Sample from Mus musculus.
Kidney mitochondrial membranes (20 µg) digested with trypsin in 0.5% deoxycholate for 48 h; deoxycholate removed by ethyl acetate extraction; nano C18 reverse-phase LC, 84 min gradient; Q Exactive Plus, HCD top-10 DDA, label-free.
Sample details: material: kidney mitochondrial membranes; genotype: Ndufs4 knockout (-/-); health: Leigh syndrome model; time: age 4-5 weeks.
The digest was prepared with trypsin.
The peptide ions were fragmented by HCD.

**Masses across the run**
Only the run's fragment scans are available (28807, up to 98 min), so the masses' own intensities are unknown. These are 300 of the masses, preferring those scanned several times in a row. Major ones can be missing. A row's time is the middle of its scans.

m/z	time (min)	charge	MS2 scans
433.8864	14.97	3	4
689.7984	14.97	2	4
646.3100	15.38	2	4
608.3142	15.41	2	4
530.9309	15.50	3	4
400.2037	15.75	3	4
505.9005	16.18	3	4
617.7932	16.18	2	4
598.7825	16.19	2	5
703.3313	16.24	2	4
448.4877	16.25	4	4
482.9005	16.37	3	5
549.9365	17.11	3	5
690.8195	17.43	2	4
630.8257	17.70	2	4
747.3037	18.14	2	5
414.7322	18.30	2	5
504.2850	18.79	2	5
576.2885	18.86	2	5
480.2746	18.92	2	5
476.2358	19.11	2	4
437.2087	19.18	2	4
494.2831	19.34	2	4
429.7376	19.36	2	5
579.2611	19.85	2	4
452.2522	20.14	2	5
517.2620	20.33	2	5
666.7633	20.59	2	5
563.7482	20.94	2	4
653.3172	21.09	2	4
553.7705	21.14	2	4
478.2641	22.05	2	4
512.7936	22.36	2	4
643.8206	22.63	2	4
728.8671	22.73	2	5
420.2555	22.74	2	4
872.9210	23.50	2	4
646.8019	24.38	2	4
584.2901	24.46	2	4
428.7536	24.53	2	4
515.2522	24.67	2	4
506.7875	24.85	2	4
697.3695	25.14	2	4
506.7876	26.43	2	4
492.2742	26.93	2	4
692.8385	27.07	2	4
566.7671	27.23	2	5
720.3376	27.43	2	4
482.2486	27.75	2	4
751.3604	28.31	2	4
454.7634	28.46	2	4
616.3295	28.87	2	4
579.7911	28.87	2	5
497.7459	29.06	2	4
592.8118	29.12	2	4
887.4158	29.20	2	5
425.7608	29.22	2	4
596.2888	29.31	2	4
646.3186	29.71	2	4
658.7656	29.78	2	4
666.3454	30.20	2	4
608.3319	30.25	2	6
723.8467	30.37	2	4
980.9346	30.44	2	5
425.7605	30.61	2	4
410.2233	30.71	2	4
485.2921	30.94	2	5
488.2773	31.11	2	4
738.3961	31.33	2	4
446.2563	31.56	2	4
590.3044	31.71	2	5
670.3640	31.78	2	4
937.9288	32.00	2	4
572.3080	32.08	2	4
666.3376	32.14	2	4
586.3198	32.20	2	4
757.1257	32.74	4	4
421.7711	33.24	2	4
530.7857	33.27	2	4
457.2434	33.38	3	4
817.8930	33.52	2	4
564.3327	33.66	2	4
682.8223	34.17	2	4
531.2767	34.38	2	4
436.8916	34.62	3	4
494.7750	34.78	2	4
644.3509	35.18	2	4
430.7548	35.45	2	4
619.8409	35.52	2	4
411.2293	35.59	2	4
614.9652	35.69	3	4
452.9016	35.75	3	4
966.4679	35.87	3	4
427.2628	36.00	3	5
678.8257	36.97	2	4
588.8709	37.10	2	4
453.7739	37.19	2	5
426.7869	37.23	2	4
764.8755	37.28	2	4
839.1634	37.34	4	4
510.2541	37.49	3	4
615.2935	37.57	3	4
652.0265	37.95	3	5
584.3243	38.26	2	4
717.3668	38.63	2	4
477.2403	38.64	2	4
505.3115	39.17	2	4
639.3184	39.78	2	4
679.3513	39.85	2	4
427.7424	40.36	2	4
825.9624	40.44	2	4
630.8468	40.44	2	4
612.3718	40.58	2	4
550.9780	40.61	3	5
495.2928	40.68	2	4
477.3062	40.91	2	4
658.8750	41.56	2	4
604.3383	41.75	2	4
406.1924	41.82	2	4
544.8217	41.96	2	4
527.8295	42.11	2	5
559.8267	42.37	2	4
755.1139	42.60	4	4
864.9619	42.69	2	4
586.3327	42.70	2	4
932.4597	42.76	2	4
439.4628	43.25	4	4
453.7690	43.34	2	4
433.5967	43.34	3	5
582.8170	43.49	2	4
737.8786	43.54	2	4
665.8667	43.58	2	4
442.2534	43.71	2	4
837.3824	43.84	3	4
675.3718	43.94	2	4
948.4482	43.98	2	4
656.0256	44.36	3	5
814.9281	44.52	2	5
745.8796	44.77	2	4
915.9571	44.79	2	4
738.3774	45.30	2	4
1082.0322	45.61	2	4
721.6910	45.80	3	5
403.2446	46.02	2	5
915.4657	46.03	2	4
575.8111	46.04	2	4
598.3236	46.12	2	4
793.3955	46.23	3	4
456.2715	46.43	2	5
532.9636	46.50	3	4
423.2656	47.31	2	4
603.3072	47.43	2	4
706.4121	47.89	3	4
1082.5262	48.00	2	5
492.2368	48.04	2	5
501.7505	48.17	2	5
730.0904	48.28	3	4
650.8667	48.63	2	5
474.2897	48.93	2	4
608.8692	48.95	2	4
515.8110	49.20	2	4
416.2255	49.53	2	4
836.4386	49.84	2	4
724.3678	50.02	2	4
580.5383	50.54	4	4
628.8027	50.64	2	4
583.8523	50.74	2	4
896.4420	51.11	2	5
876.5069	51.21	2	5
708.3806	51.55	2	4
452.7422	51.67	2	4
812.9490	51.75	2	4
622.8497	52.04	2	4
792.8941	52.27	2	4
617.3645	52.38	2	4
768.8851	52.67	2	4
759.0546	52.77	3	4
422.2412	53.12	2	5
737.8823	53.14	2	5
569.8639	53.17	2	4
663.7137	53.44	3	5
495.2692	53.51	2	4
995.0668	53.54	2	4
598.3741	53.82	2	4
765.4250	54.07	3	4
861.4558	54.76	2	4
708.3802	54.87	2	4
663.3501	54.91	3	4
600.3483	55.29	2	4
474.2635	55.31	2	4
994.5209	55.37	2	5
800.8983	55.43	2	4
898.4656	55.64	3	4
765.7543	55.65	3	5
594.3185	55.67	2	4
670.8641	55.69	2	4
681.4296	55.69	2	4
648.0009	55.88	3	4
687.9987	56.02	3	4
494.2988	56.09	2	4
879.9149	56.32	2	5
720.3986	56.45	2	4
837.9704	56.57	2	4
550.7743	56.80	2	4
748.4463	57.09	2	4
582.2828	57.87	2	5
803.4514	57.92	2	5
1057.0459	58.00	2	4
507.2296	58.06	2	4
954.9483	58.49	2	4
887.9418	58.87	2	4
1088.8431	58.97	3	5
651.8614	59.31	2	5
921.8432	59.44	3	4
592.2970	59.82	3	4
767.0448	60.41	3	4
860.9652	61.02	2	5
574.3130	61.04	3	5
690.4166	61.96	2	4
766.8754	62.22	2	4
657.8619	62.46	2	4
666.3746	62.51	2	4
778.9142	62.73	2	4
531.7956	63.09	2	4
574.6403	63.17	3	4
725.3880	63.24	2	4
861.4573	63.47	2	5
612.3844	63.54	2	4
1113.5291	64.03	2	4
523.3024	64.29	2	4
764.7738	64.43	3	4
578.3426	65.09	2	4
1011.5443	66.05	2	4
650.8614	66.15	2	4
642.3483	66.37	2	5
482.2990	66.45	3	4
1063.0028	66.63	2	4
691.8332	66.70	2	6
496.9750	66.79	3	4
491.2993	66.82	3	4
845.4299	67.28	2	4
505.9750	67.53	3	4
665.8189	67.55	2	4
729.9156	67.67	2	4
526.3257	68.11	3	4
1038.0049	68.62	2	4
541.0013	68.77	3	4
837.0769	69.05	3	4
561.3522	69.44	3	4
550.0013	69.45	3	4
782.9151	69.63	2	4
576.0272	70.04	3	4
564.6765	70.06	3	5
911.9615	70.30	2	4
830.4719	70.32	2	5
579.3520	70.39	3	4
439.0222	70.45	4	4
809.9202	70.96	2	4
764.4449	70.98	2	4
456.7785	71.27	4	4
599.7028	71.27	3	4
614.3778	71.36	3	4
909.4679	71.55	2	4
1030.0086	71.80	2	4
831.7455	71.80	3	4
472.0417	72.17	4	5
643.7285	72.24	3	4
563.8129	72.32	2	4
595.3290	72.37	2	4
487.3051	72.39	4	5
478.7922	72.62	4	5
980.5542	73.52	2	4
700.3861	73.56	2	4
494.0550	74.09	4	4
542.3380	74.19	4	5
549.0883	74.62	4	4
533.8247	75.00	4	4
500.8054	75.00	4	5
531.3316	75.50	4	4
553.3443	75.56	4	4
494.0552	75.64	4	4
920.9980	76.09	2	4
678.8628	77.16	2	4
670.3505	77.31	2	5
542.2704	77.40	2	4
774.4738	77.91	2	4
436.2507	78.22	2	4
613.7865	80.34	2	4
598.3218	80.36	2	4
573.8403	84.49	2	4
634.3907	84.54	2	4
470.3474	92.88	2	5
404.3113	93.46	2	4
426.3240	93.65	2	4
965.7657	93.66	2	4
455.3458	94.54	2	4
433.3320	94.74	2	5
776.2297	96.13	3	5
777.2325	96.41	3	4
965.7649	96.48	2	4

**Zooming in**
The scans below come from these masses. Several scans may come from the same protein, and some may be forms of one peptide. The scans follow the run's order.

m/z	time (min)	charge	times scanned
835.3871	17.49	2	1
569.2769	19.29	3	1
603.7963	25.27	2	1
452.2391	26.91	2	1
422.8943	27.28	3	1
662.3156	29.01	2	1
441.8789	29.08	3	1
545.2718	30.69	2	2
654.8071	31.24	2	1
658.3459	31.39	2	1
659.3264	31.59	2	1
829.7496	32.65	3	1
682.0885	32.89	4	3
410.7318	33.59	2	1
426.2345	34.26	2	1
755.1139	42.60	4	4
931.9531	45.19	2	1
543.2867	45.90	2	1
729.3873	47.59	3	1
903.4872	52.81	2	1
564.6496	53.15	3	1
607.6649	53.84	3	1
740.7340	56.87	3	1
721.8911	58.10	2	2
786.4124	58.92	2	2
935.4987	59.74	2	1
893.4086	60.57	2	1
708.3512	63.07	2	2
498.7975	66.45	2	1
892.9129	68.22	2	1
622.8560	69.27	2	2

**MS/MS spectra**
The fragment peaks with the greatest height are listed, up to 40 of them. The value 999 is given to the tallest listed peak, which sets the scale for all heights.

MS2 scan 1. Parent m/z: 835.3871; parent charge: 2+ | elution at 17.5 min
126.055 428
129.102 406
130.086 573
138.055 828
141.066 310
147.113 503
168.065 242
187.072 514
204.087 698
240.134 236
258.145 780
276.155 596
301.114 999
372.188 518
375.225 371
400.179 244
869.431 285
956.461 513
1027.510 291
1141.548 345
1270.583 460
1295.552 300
Possible sequences:
  GENVENASHEEVVEK (0.99)
Peak assignments:
- 147.11: y1
- 276.16: y2
- 375.23: y3
- 869.43: y7
- 956.46: y8
- 1027.51: y9
- 1141.55: y10
- 1270.58: y11
- 187.07: b2
- 301.11: b3
- 400.18: b4
- 1295.55: b12
- 129.10: y1-H2O
- 130.09: y1-NH3
- 258.15: y2-H2O
- 372.19: a4

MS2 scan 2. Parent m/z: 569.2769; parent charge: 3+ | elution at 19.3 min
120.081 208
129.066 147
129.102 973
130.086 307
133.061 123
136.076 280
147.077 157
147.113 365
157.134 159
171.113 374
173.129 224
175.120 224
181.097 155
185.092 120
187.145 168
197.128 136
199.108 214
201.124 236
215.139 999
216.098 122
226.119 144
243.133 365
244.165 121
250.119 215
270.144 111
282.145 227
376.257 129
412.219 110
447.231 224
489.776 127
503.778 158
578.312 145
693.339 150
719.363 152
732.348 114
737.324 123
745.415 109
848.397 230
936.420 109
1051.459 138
Possible sequences:
  LEPTTLDNEDSDTKK (0.99)
Peak assignments:
- 147.11: y1
- 376.26: y3
- 578.31: y5
- 693.34: y6
- 936.42: y8
- 1051.46: y9
- 732.35: y13 2+
- 243.13: b2
- 129.10: y1-H2O
- 130.09: y1-NH3
- 215.14: a2

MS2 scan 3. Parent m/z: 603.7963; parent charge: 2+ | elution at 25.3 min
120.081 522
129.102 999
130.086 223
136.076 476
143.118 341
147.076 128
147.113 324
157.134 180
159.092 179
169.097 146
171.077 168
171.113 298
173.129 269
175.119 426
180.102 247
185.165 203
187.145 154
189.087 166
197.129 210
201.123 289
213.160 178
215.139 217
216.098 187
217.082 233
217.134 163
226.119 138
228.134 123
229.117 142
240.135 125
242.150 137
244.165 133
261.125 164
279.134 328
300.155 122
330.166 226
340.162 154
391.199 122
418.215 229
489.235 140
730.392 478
Possible sequences:
  TDIM[+15.9949]PQGVAMK (0.70)
  anything else (0.30)
Peak assignments:
- 147.11: y1
- 730.39: y7
- 217.08: b2
- 330.17: b3
- 129.10: y1-H2O
- 130.09: y1-NH3
- 261.13: y2-NH3
- 189.09: a2

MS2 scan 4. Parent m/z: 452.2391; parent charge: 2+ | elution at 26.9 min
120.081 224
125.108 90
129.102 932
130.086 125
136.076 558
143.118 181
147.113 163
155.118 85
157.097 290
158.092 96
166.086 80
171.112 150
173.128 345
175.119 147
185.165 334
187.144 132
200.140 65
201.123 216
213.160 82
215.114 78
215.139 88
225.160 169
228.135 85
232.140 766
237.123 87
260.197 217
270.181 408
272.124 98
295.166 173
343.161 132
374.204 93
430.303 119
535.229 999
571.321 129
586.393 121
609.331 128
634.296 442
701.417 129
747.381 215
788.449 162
Possible sequences:
  GVLVGMDGR (0.99)
Peak assignments:
- 175.12: y1
- 232.14: y2
- 535.23: y5
- 634.30: y6
- 747.38: y7
- 157.10: b2
- 270.18: b3
- 158.09: y1-NH3
- 215.11: y2-NH3
- 129.10: a2
- 185.17: int(VL-CO)
- 213.16: int(VL)

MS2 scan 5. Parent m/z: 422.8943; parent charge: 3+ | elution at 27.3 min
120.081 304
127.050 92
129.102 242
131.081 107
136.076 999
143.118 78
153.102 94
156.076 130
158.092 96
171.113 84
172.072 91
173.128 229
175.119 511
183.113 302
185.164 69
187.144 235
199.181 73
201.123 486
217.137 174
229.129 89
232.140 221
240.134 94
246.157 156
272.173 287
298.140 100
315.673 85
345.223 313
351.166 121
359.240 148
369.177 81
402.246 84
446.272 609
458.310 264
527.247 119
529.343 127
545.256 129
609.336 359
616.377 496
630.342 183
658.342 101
Possible sequences:
  KEAESIYSLAR (0.99)
Peak assignments:
- 175.12: y1
- 246.16: y2
- 359.24: y3
- 446.27: y4
- 609.34: y5
- 545.26: b5
- 658.34: b6
- 158.09: y1-NH3
- 229.13: y2-NH3
- 240.13: b2-H2O
- 527.25: b5-H2O
- 630.34: a6
- 136.08: imm(Y)

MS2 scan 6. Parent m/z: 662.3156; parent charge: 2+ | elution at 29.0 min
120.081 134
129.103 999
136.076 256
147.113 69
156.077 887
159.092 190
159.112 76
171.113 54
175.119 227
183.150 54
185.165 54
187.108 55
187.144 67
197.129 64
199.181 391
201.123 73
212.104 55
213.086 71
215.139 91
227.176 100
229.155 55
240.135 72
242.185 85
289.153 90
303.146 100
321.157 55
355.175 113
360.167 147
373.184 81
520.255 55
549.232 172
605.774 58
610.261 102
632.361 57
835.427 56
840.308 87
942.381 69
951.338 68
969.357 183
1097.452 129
Possible sequences:
  LLKEDDSYGFH (0.99)
Peak assignments:
- 156.08: y1
- 303.15: y2
- 360.17: y3
- 610.26: y5
- 840.31: y7
- 969.36: y8
- 1097.45: y9
- 549.23: y9 2+
- 605.77: y10 2+
- 227.18: b2
- 951.34: y8-H2O
- 199.18: a2
- 242.19: int(LK)
- 120.08: imm(F)
- 136.08: imm(Y)

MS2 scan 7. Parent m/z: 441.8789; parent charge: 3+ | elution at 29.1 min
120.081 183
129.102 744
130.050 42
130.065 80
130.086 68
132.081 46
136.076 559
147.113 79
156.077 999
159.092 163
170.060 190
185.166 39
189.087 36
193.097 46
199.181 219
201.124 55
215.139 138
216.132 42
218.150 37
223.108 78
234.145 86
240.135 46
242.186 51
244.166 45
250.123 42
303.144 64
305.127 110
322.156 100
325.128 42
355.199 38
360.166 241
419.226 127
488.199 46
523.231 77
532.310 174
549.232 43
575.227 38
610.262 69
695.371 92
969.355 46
The same neutral mass as scan 6, at another charge and at about the same time. Shared peaks include that scan's y1, y2, y3, y5, y8 and y9 2+.
Possible sequences:
  LLKEDDSYGFH (0.99)
Peak assignments:
- 156.08: y1
- 303.14: y2
- 360.17: y3
- 523.23: y4
- 610.26: y5
- 969.36: y8
- 549.23: y9 2+
- 234.15: b4-NH3 2+
- 199.18: a2
- 242.19: int(LK)
- 488.20: int(KEDD)
- 120.08: imm(F)
- 136.08: imm(Y)

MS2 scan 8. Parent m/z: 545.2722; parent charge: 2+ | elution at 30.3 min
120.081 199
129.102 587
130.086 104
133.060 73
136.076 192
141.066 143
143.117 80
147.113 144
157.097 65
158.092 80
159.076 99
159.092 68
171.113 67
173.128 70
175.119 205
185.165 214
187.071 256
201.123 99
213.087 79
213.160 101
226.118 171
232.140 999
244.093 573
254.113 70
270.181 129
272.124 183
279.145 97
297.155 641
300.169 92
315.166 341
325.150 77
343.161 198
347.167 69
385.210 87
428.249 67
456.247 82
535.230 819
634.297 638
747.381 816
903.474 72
Compared with scan 4, the neutral mass is about 186.07 Da heavier. Shared peaks include scan 4's y1, y2, y5, y6 and y7. Shifted by that mass: scan 4's b2 to 343.16 (b4 here), b3 to 456.25 (b5 here).
Possible sequences:
  ADGVLVGMDGR (0.99)
Peak assignments:
- 175.12: y1
- 232.14: y2
- 347.17: y3
- 535.23: y5
- 634.30: y6
- 747.38: y7
- 903.47: y9
- 187.07: b2
- 244.09: b3
- 343.16: b4
- 456.25: b5
- 158.09: y1-NH3
- 325.15: b4-H2O
- 159.08: a2
- 315.17: a4
- 428.25: a5
- 129.10: int(GV-CO)
- 157.10: int(GV)
- 185.17: int(VL-CO)
- 213.16: int(VL)
- 270.18: int(GVL)
- 272.12: int(DGV)
- 385.21: int(DGVL)

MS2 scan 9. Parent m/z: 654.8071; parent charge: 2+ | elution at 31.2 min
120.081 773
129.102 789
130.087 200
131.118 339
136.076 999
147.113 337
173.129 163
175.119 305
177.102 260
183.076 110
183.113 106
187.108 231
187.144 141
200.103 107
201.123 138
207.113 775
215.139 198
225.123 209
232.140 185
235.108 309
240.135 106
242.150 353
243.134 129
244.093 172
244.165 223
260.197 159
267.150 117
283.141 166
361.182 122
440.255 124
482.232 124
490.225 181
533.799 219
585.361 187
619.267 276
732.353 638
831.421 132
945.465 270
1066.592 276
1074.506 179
Possible sequences:
  AYENVLEEEGR (0.99)
Peak assignments:
- 175.12: y1
- 232.14: y2
- 361.18: y3
- 490.23: y4
- 619.27: y5
- 732.35: y6
- 831.42: y7
- 945.47: y8
- 1074.51: y9
- 235.11: b2
- 207.11: a2
- 215.14: int(LE-CO)
- 225.12: int(LE-H2O)
- 243.13: int(LE)
- 244.09: int(EN)
- 136.08: imm(Y)

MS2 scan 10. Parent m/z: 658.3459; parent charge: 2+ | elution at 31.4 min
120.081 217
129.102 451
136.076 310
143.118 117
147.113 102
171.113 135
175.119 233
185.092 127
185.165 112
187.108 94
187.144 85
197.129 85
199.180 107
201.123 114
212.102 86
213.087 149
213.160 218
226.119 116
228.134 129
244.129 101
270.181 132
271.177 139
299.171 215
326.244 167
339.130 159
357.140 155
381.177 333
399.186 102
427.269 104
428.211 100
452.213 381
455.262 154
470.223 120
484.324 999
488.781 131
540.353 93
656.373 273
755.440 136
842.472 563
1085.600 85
Possible sequences:
  ETSGVSVGDPVLR (0.99)
Peak assignments:
- 175.12: y1
- 484.32: y4
- 656.37: y6
- 755.44: y7
- 842.47: y8
- 1085.60: y11
- 271.18: y2-NH3
- 213.09: b2-H2O
- 357.14: b4-H2O
- 226.12: int(SGV-H2O)
- 244.13: int(SGV)

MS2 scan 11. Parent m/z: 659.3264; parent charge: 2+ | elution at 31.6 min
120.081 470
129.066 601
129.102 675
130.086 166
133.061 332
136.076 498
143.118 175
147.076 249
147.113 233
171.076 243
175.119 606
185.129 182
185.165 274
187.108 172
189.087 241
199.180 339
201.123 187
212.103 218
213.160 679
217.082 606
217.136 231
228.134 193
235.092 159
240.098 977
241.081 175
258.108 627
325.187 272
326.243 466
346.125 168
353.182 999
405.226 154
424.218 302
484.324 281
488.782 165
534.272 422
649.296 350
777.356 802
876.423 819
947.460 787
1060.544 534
Possible sequences:
  EQLAVQDEMVR (0.99)
Peak assignments:
- 175.12: y1
- 405.23: y3
- 534.27: y4
- 649.30: y5
- 777.36: y6
- 876.42: y7
- 947.46: y8
- 1060.54: y9
- 258.11: b2
- 240.10: b2-H2O
- 241.08: b2-NH3
- 353.18: b3-H2O
- 424.22: b4-H2O
- 185.13: int(LA)
- 228.13: int(VQ)

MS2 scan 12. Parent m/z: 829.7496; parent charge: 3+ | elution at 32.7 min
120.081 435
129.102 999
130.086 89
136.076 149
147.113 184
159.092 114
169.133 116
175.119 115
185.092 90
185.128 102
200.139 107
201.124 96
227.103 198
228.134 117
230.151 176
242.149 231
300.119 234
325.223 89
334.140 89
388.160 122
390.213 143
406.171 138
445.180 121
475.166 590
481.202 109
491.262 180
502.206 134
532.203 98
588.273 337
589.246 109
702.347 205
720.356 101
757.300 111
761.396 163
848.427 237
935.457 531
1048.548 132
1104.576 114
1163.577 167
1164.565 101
Possible sequences:
  KTPVKEPN[+0.9840]SENVDISSGGGVTGWK (0.45)
  KTPVKEPNSEN[+0.9840]VDISSGGGVTGWK (0.35)
  anything else (0.20)
Localization is not certain.
Peak assignments, assuming the first:
- 147.11: y1
- 390.21: y3
- 491.26: y4
- 761.40: y8
- 848.43: y9
- 935.46: y10
- 1048.55: y11
- 1163.58: y12
- 230.15: b2
- 720.36: b13 2+
- 129.10: y1-H2O
- 130.09: y1-NH3
- 300.12: int(PN[+0.9840]S)
- 325.22: int(PVK)
- 159.09: imm(W)

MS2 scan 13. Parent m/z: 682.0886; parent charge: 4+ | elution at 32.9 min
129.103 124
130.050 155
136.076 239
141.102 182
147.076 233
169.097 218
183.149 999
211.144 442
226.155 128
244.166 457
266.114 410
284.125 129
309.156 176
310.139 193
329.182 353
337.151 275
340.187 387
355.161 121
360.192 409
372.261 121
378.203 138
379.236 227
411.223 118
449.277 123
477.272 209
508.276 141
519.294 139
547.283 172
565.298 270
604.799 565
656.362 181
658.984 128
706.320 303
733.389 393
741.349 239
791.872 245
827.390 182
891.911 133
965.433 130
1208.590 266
Possible sequences:
  EGPAPIPAPLEATGSEPTEDAEGHKPK (0.90)
Peak assignments:
- 244.17: y2
- 372.26: y3
- 1208.59: y11
- 604.80: y11 2+
- 741.35: y14 2+
- 791.87: y15 2+
- 827.39: y16 2+
- 891.91: y17 2+
- 284.13: b3
- 355.16: b4
- 565.30: b6
- 733.39: b8
- 129.10: y1-H2O
- 226.16: y2-H2O
- 266.11: b3-H2O
- 337.15: b4-H2O
- 547.28: b6-H2O
- 340.19: int(PLE)
- 379.24: int(PAPI)
- 411.22: int(APLE)
- 508.28: int(PAPLE)

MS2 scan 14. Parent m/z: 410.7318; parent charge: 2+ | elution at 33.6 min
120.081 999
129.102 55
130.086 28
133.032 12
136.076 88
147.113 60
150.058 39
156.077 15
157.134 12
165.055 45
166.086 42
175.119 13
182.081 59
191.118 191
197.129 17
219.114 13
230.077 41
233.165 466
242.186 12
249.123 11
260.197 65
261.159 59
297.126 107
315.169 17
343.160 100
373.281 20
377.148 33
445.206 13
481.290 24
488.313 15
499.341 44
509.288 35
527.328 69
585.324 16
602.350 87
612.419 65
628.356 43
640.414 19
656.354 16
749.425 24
Possible sequences:
  AFNDLLK (0.99)
Peak assignments:
- 147.11: y1
- 260.20: y2
- 373.28: y3
- 488.31: y4
- 602.35: y5
- 749.43: y6
- 219.11: b2
- 129.10: y1-H2O
- 130.09: y1-NH3
- 242.19: y2-H2O
- 585.32: y5-NH3
- 191.12: a2
- 230.08: int(ND)
- 343.16: int(NDL)
- 377.15: int(FND)
- 120.08: imm(F)

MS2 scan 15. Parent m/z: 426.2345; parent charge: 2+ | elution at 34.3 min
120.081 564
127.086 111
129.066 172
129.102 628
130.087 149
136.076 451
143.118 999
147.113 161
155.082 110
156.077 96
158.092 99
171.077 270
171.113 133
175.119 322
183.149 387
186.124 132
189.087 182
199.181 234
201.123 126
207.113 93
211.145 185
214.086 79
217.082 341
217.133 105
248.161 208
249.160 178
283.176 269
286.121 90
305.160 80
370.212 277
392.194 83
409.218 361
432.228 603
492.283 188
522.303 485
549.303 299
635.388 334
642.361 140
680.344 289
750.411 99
Possible sequences:
  TDIISFR (0.99)
Peak assignments:
- 175.12: y1
- 409.22: y3
- 522.30: y4
- 635.39: y5
- 750.41: y6
- 217.08: b2
- 158.09: y1-NH3
- 305.16: y2-NH3
- 392.19: y3-NH3
- 189.09: a2
- 120.08: imm(F)

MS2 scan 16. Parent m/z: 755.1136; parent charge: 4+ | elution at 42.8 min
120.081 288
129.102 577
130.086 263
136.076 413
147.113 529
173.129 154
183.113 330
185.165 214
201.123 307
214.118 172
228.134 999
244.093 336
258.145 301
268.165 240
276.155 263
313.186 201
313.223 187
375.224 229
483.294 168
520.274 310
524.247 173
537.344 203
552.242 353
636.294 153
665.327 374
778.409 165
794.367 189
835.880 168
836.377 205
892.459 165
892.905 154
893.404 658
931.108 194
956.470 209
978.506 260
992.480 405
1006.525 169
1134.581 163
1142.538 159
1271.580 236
Compared with scan 1, this peptide measures about 1347.67 Da heavier. Recurring here: that scan's y1, y2, y3 and y8.
Possible sequences:
  AGVLADDHLIEVNGENVEN[+0.9840]ASHEEVVEK (0.85)
  anything else (0.15)
Peak assignments:
- 147.11: y1
- 276.16: y2
- 375.22: y3
- 956.47: y8
- 1142.54: y10
- 1271.58: y11
- 636.29: y11 2+
- 835.88: y15 2+
- 892.91: y16 2+
- 228.13: b3
- 892.46: b9
- 1134.58: b11
- 129.10: y1-H2O
- 130.09: y1-NH3
- 258.15: y2-H2O
- 836.38: y15 2+ iso1

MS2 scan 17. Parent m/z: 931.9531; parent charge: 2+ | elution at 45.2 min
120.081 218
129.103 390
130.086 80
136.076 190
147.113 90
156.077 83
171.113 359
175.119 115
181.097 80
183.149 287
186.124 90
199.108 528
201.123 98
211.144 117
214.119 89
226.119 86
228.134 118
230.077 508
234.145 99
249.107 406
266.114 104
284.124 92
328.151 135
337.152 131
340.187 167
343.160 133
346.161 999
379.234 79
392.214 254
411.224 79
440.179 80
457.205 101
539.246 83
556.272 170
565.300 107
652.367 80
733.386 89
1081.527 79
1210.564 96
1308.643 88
Compared with scan 13, this peptide measures about 862.43 Da lighter. Recurring here: scan 13's b3, b6 and b8. Moved by the same mass: scan 13's y11 to 346.16 (y3 here).
Possible sequences:
  EGPAPIPAPLEATGSEPTE (0.90)
Peak assignments:
- 249.11: y2
- 346.16: y3
- 284.12: b3
- 565.30: b6
- 733.39: b8
- 328.15: y3-H2O
- 266.11: b3-H2O
- 337.15: b4-H2O
- 226.12: int(GPA)
- 340.19: int(PLE)
- 379.23: int(PAPI)
- 411.22: int(APLE)

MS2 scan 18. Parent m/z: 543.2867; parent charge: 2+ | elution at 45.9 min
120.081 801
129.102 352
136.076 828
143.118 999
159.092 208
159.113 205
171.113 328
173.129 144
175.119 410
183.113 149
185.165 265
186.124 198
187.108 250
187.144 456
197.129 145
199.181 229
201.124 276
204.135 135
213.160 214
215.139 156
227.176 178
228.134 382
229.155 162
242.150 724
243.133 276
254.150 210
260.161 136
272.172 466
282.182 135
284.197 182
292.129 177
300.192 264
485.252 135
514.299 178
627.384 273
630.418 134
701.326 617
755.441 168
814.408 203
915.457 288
Possible sequences:
  GITLSEYFR (0.99)
Peak assignments:
- 175.12: y1
- 485.25: y3
- 701.33: y5
- 814.41: y6
- 915.46: y7
- 171.11: b2
- 254.15: b3-H2O
- 143.12: a2
- 173.13: int(LS-CO)
- 183.11: int(LS-H2O)
- 187.14: int(IT-CO)
- 197.13: int(IT-H2O)
- 201.12: int(LS)
- 215.14: int(IT)
- 120.08: imm(F)
- 136.08: imm(Y)

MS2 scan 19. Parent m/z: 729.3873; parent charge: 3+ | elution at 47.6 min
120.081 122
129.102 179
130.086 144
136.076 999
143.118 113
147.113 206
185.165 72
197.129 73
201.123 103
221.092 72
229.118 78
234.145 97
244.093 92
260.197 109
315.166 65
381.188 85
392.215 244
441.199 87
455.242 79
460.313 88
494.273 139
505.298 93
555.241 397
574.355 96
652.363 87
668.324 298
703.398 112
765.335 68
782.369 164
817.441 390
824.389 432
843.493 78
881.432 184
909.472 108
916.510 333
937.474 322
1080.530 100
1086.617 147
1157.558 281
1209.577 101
Possible sequences:
  VGSHITGGDIYGIVNENSLIK (0.99)
Peak assignments:
- 147.11: y1
- 260.20: y2
- 460.31: y4
- 574.36: y5
- 703.40: y6
- 817.44: y7
- 916.51: y8
- 1086.62: y10
- 381.19: b4
- 494.27: b5
- 824.39: b9
- 937.47: b10
- 1157.56: b12
- 130.09: y1-NH3
- 129.10: a2
- 201.12: int(SL)
- 221.09: int(YG)
- 229.12: int(DI)
- 244.09: int(NE)
- 315.17: int(NSL)
- 136.08: imm(Y)

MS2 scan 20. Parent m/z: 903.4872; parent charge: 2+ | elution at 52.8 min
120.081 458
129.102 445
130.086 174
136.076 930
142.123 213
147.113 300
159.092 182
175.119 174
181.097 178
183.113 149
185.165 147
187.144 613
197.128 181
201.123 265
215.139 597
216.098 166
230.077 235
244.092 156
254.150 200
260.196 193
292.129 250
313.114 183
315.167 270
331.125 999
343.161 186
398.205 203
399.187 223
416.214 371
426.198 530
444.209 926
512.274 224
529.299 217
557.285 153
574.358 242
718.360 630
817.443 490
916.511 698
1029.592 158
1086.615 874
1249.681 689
Against scan 19, the neutral mass is about 380.18 Da lighter. The peaks in common include that scan's y1, y2, y5, y7, y8 and y10. Shifted by that mass: that scan's b9 to 444.21 (b5 here).
Possible sequences:
  ITGGDIYGIVNENSLIK (0.99)
Peak assignments:
- 147.11: y1
- 260.20: y2
- 574.36: y5
- 817.44: y7
- 916.51: y8
- 1029.59: y9
- 1086.62: y10
- 1249.68: y11
- 215.14: b2
- 444.21: b5
- 129.10: y1-H2O
- 130.09: y1-NH3
- 197.13: b2-H2O
- 254.15: b3-H2O
- 426.20: b5-H2O
- 187.14: a2
- 416.21: a5
- 183.11: int(SL-H2O)
- 201.12: int(SL)
- 216.10: int(TGG)
- 230.08: int(GGD)
- 244.09: int(NE)
- 313.11: int(ENS-H2O)
- 315.17: int(NSL)
- 331.13: int(ENS)
- 343.16: int(VNE)
- 136.08: imm(Y)

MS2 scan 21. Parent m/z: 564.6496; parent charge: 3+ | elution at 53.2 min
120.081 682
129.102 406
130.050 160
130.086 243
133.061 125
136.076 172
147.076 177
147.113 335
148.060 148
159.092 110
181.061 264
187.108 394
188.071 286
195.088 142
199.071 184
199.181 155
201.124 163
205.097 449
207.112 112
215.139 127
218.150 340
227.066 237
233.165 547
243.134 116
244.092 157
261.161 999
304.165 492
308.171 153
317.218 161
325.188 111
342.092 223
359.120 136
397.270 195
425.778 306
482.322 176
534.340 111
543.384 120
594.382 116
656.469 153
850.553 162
Possible sequences:
  EDDQQLLGHLLLVAK (0.99)
Peak assignments:
- 147.11: y1
- 218.15: y2
- 317.22: y3
- 543.38: y5
- 656.47: y6
- 397.27: y7 2+
- 850.55: y8
- 425.78: y8 2+
- 482.32: y9 2+
- 129.10: y1-H2O
- 130.09: y1-NH3
- 201.12: y2-NH3
- 594.38: y11-NH3 2+
- 227.07: b2-H2O
- 342.09: b3-H2O
- 308.17: int(LGH)
- 359.12: int(DDQ)

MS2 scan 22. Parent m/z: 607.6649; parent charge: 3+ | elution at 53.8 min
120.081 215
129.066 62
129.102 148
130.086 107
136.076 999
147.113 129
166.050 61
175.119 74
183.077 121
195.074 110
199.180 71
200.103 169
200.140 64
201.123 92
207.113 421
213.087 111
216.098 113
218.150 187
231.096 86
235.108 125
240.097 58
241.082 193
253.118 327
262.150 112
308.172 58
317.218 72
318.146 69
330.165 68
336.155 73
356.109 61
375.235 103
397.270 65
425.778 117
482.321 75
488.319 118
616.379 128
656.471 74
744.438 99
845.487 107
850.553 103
Relative to scan 21, the neutral mass is about 129.05 Da heavier. Recurring here: scan 21's y1, y2, y3, y6, y7 2+, y8, y8 2+ and y9 2+.
Possible sequences:
  EEDDQQLLGHLLLVAK (0.90)
Peak assignments:
- 147.11: y1
- 218.15: y2
- 317.22: y3
- 656.47: y6
- 397.27: y7 2+
- 850.55: y8
- 425.78: y8 2+
- 482.32: y9 2+
- 129.10: y1-H2O
- 130.09: y1-NH3
- 200.14: y2-H2O
- 201.12: y2-NH3
- 241.08: b2-H2O
- 356.11: b3-H2O
- 231.10: a2
- 308.17: int(LGH)

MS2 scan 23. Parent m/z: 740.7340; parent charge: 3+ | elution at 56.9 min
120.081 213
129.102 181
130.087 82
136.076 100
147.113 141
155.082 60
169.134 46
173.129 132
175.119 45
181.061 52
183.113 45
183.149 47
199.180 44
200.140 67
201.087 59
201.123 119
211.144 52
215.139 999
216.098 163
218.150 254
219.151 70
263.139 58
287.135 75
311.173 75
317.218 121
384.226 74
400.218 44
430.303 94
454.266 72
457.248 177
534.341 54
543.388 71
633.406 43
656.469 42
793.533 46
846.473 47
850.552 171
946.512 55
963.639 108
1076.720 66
Compared with scan 22, the neutral mass is about 399.21 Da heavier. Shared peaks include that scan's y1, y2, y3, y6 and y8.
Possible sequences:
  ISQAEEDDQQLLGHLLLVAK (0.99)
Peak assignments:
- 147.11: y1
- 218.15: y2
- 317.22: y3
- 430.30: y4
- 543.39: y5
- 656.47: y6
- 793.53: y7
- 850.55: y8
- 963.64: y9
- 1076.72: y10
- 846.47: y15 2+
- 946.51: y17 2+
- 201.12: b2
- 400.22: b4
- 129.10: y1-H2O
- 130.09: y1-NH3
- 200.14: y2-H2O
- 183.11: b2-H2O
- 311.17: b3-H2O
- 173.13: a2
- 287.14: int(SQA)

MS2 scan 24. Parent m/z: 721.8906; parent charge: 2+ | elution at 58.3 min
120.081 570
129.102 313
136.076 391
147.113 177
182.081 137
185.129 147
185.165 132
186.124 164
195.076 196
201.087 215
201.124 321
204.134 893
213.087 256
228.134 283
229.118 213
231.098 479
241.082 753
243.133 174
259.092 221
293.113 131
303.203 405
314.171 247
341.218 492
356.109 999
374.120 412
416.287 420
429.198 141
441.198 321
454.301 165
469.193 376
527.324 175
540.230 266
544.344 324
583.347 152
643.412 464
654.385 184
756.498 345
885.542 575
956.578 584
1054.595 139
Possible sequences:
  EEDLAEIVQLVGK (0.99)
Peak assignments:
- 147.11: y1
- 204.13: y2
- 303.20: y3
- 416.29: y4
- 544.34: y5
- 643.41: y6
- 756.50: y7
- 885.54: y8
- 956.58: y9
- 259.09: b2
- 374.12: b3
- 129.10: y1-H2O
- 186.12: y2-H2O
- 527.32: y5-NH3
- 241.08: b2-H2O
- 356.11: b3-H2O
- 469.19: b4-H2O
- 540.23: b5-H2O
- 231.10: a2
- 185.13: int(LA)
- 201.09: int(AE)
- 201.12: int(DL-CO)
- 228.13: int(VQ)
- 229.12: int(DL)
- 243.13: int(EI)
- 314.17: int(LAE)
- 341.22: int(IVQ)
- 429.20: int(EDLA)
- 454.30: int(IVQL)

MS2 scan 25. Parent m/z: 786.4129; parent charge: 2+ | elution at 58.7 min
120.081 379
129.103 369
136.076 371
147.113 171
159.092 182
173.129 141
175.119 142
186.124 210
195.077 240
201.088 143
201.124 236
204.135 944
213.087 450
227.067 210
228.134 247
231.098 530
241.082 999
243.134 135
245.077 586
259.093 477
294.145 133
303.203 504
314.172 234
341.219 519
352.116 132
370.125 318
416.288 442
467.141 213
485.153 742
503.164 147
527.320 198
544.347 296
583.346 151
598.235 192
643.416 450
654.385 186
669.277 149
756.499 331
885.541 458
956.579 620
Relative to scan 24, the neutral mass is about 129.04 Da heavier. The peaks in common include scan 24's y2, y3, y4, y5, y6, y7, y8 and y9. Shifted by that mass: that scan's b3 to 503.16 (b4 here).
Possible sequences:
  EEEDLAEIVQLVGK (0.99)
Peak assignments:
- 147.11: y1
- 204.14: y2
- 303.20: y3
- 416.29: y4
- 544.35: y5
- 643.42: y6
- 756.50: y7
- 885.54: y8
- 956.58: y9
- 259.09: b2
- 503.16: b4
- 129.10: y1-H2O
- 186.12: y2-H2O
- 527.32: y5-NH3
- 241.08: b2-H2O
- 370.13: b3-H2O
- 485.15: b4-H2O
- 598.24: b5-H2O
- 669.28: b6-H2O
- 231.10: a2
- 201.09: int(AE)
- 227.07: int(ED-H2O)
- 228.13: int(VQ)
- 243.13: int(EI)
- 245.08: int(ED)
- 314.17: int(LAE)
- 341.22: int(IVQ)

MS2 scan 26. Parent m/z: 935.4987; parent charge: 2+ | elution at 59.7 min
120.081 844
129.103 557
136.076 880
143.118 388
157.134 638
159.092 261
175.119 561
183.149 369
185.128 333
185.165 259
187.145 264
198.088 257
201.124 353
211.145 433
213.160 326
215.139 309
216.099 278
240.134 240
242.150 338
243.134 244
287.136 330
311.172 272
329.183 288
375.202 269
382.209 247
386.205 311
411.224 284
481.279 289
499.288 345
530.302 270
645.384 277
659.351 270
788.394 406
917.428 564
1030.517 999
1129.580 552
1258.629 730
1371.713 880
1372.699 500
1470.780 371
Possible sequences:
  AIGSAVLEVIEEENLQR (0.99)
Peak assignments:
- 175.12: y1
- 530.30: y4
- 659.35: y5
- 788.39: y6
- 917.43: y7
- 1030.52: y8
- 1129.58: y9
- 1258.63: y10
- 1371.71: y11
- 1470.78: y12
- 185.13: b2
- 242.15: b3
- 329.18: b4
- 499.29: b6
- 311.17: b4-H2O
- 382.21: b5-H2O
- 481.28: b6-H2O
- 157.13: a2
- 185.17: int(VL-CO)
- 198.09: int(GSA-H2O)
- 213.16: int(VL)
- 215.14: int(LE-CO)
- 216.10: int(GSA)
- 243.13: int(LE)

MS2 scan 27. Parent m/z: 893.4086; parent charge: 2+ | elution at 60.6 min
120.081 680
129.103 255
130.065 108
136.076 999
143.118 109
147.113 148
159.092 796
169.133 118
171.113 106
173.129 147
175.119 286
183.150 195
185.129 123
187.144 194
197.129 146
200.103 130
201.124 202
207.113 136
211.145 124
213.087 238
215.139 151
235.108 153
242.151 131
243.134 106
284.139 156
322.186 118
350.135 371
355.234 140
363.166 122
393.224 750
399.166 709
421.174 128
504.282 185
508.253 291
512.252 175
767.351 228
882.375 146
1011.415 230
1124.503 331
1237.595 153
Possible sequences:
  ADYAQLLEDMQN[+0.9840]AFR (0.98)
Peak assignments:
- 175.12: y1
- 322.19: y2
- 393.22: y3
- 508.25: y4
- 767.35: y6
- 882.38: y7
- 1011.42: y8
- 1124.50: y9
- 1237.60: y10
- 350.14: b3
- 421.17: b4
- 200.10: int(AQ)
- 207.11: int(YA-CO)
- 215.14: int(LE-CO)
- 235.11: int(YA)
- 242.15: int(QL)
- 243.13: int(LE)
- 355.23: int(QLL)
- 363.17: int(YAQ)
- 120.08: imm(F)
- 136.08: imm(Y)

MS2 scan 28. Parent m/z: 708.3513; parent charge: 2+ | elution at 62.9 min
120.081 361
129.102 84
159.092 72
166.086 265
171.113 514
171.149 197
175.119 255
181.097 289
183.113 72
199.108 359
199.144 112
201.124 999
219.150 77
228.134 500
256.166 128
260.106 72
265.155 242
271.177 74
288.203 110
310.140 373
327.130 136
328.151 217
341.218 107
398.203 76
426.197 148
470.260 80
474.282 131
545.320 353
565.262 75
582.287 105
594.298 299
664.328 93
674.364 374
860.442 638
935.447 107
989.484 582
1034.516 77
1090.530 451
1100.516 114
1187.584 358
Possible sequences:
  DIPTEWEAWIR (0.99)
Peak assignments:
- 175.12: y1
- 288.20: y2
- 474.28: y3
- 545.32: y4
- 674.36: y5
- 860.44: y6
- 989.48: y7
- 1090.53: y8
- 1187.58: y9
- 594.30: y9 2+
- 271.18: y2-NH3
- 201.12: a2
- 171.11: int(PT-CO)
- 181.10: int(PT-H2O)
- 199.11: int(PT)
- 310.14: int(PTE-H2O)
- 328.15: int(PTE)
- 159.09: imm(W)

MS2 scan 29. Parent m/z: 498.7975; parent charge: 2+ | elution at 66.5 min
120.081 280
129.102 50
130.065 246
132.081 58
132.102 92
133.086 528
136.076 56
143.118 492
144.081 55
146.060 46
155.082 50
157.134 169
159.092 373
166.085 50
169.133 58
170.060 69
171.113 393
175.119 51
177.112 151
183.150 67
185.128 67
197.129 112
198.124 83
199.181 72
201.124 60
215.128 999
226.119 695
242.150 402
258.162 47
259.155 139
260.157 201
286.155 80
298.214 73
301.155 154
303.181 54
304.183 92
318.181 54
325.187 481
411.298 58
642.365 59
Possible sequences:
  GLAIPQVWL (0.98)
Peak assignments:
- 132.10: y1
- 318.18: y2
- 642.37: y5
- 171.11: b2
- 242.15: b3
- 143.12: a2
- 298.21: int(LAI)
- 325.19: int(PQV)
- 159.09: imm(W)

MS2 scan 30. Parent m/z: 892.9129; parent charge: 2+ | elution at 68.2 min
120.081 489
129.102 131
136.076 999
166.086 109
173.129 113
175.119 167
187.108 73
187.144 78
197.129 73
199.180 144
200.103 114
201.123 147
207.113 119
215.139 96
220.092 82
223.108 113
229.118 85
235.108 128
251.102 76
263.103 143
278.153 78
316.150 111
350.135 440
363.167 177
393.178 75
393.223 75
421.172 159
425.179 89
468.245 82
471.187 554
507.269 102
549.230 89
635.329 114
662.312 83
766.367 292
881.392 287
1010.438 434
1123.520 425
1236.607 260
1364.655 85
Against scan 27, the neutral mass is about 0.99 Da lighter. The peaks in common include that scan's b3, b4, y1 and y3. Moved by the same mass: scan 27's y4 to 507.27, y6 to 766.37, y7 to 881.39, y8 to 1010.44, y9 to 1123.52.
Possible sequences:
  ADYAQLLEDMQNAFR (0.90)
Peak assignments:
- 175.12: y1
- 393.22: y3
- 507.27: y4
- 635.33: y5
- 766.37: y6
- 881.39: y7
- 1010.44: y8
- 1123.52: y9
- 1236.61: y10
- 1364.66: y11
- 350.14: b3
- 421.17: b4
- 549.23: b5
- 662.31: b6
- 393.18: a4
- 200.10: int(AQ)
- 207.11: int(YA-CO)
- 235.11: int(YA)
- 363.17: int(YAQ)
- 120.08: imm(F)
- 136.08: imm(Y)

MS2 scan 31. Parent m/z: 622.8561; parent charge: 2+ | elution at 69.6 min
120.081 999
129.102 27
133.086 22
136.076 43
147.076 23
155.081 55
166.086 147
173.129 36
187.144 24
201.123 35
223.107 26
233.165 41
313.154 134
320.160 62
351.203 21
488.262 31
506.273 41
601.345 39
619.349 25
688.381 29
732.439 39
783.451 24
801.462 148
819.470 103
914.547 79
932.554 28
Possible sequences:
  LGPHTILSLFF (0.99)
Peak assignments:
- 166.09: y1
- 313.15: y2
- 506.27: b5
- 619.35: b6
- 732.44: b7
- 819.47: b8
- 932.55: b9
- 488.26: b5-H2O
- 601.35: b6-H2O
- 801.46: b8-H2O
- 914.55: b9-H2O
- 155.08: int(GP)
- 173.13: int(LS-CO)
- 201.12: int(LS)
- 120.08: imm(F)

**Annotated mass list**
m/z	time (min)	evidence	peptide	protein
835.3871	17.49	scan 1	GENVENASHEEVVEK	Pdzk1
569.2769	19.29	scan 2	LEPTTLDNEDSDTKK	Slc1a1
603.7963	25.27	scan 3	TDIM[+15.9949]PQGVAMK (uncertain)	Pdzk1, if the peptide is right
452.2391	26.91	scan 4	GVLVGMDGR	Pdzk1ip1
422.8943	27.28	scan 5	KEAESIYSLAR	Pdzk1
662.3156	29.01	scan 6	LLKEDDSYGFH	Pdzk1
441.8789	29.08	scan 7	LLKEDDSYGFH	Pdzk1
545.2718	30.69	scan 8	ADGVLVGMDGR	Pdzk1ip1
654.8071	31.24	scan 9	AYENVLEEEGR	Pdzk1ip1
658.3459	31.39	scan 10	ETSGVSVGDPVLR	Atp6v1a
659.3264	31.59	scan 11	EQLAVQDEMVR	Chchd6
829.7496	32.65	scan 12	KTPVKEPN[+0.9840]SENVDISSGGGVTGWK (only a guess)	Rab10, if the peptide is right
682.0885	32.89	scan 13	EGPAPIPAPLEATGSEPTEDAEGHKPK	Pdzk1
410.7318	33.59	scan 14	AFNDLLK	Slc22a6
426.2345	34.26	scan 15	TDIISFR	Agxt2
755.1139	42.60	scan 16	AGVLADDHLIEVNGENVEN[+0.9840]ASHEEVVEK	Pdzk1
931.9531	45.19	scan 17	EGPAPIPAPLEATGSEPTE	Pdzk1
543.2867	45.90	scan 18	GITLSEYFR	Atp6v1a
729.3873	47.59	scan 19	VGSHITGGDIYGIVNENSLIK	Atp6v1a
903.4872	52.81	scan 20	ITGGDIYGIVNENSLIK	Atp6v1a
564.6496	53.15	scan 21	EDDQQLLGHLLLVAK	Hint2
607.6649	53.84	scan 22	EEDDQQLLGHLLLVAK	Hint2
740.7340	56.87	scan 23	ISQAEEDDQQLLGHLLLVAK	Hint2
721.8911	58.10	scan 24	EEDLAEIVQLVGK	Atp6v1a
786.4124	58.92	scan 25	EEEDLAEIVQLVGK	Atp6v1a
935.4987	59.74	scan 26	AIGSAVLEVIEEENLQR	Agxt2
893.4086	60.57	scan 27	ADYAQLLEDMQN[+0.9840]AFR	Atp6v1a
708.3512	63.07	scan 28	DIPTEWEAWIR	Ndufaf2
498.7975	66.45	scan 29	GLAIPQVWL	Sdhc
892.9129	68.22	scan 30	ADYAQLLEDMQNAFR	Atp6v1a
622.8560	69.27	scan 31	LGPHTILSLFF	Slc25a35

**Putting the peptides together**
- Scans 1, 5, 6, 7, 13, 16 and 17: 6 peptides of Na(+)/H(+) exchange regulatory cofactor NHE-RF3 (Pdzk1, Q9JIL4). These scans cover residues 172-199, 322-332, 351-377 and 381-391 of its 519 residues. Scan 3 may belong here too.
- Scans 4, 8 and 9: 3 peptides of PDZK1-interacting protein 1 (Pdzk1ip1, Q9CQH0). These scans cover residues 72-82 and 98-108 of its 114 residues.
- Scans 10, 18, 19, 20, 24, 25, 27 and 30: 7 peptides of V-type proton ATPase catalytic subunit A (Atp6v1a, P50516). These scans cover residues 69-81, 143-163, 330-338, 485-498 and 599-613 of its 617 residues.
- Scans 15 and 26: 2 peptides of Alanine--glyoxylate aminotransferase 2, mitochondrial (Agxt2, Q3UEG6). These scans cover residues 187-193 and 388-404 of its 513 residues.
- Scans 21, 22 and 23: 3 peptides of Adenosine 5'-monophosphoramidase HINT2 (Hint2, Q9D0S9). These scans cover residues 100-119 of its 163 residues.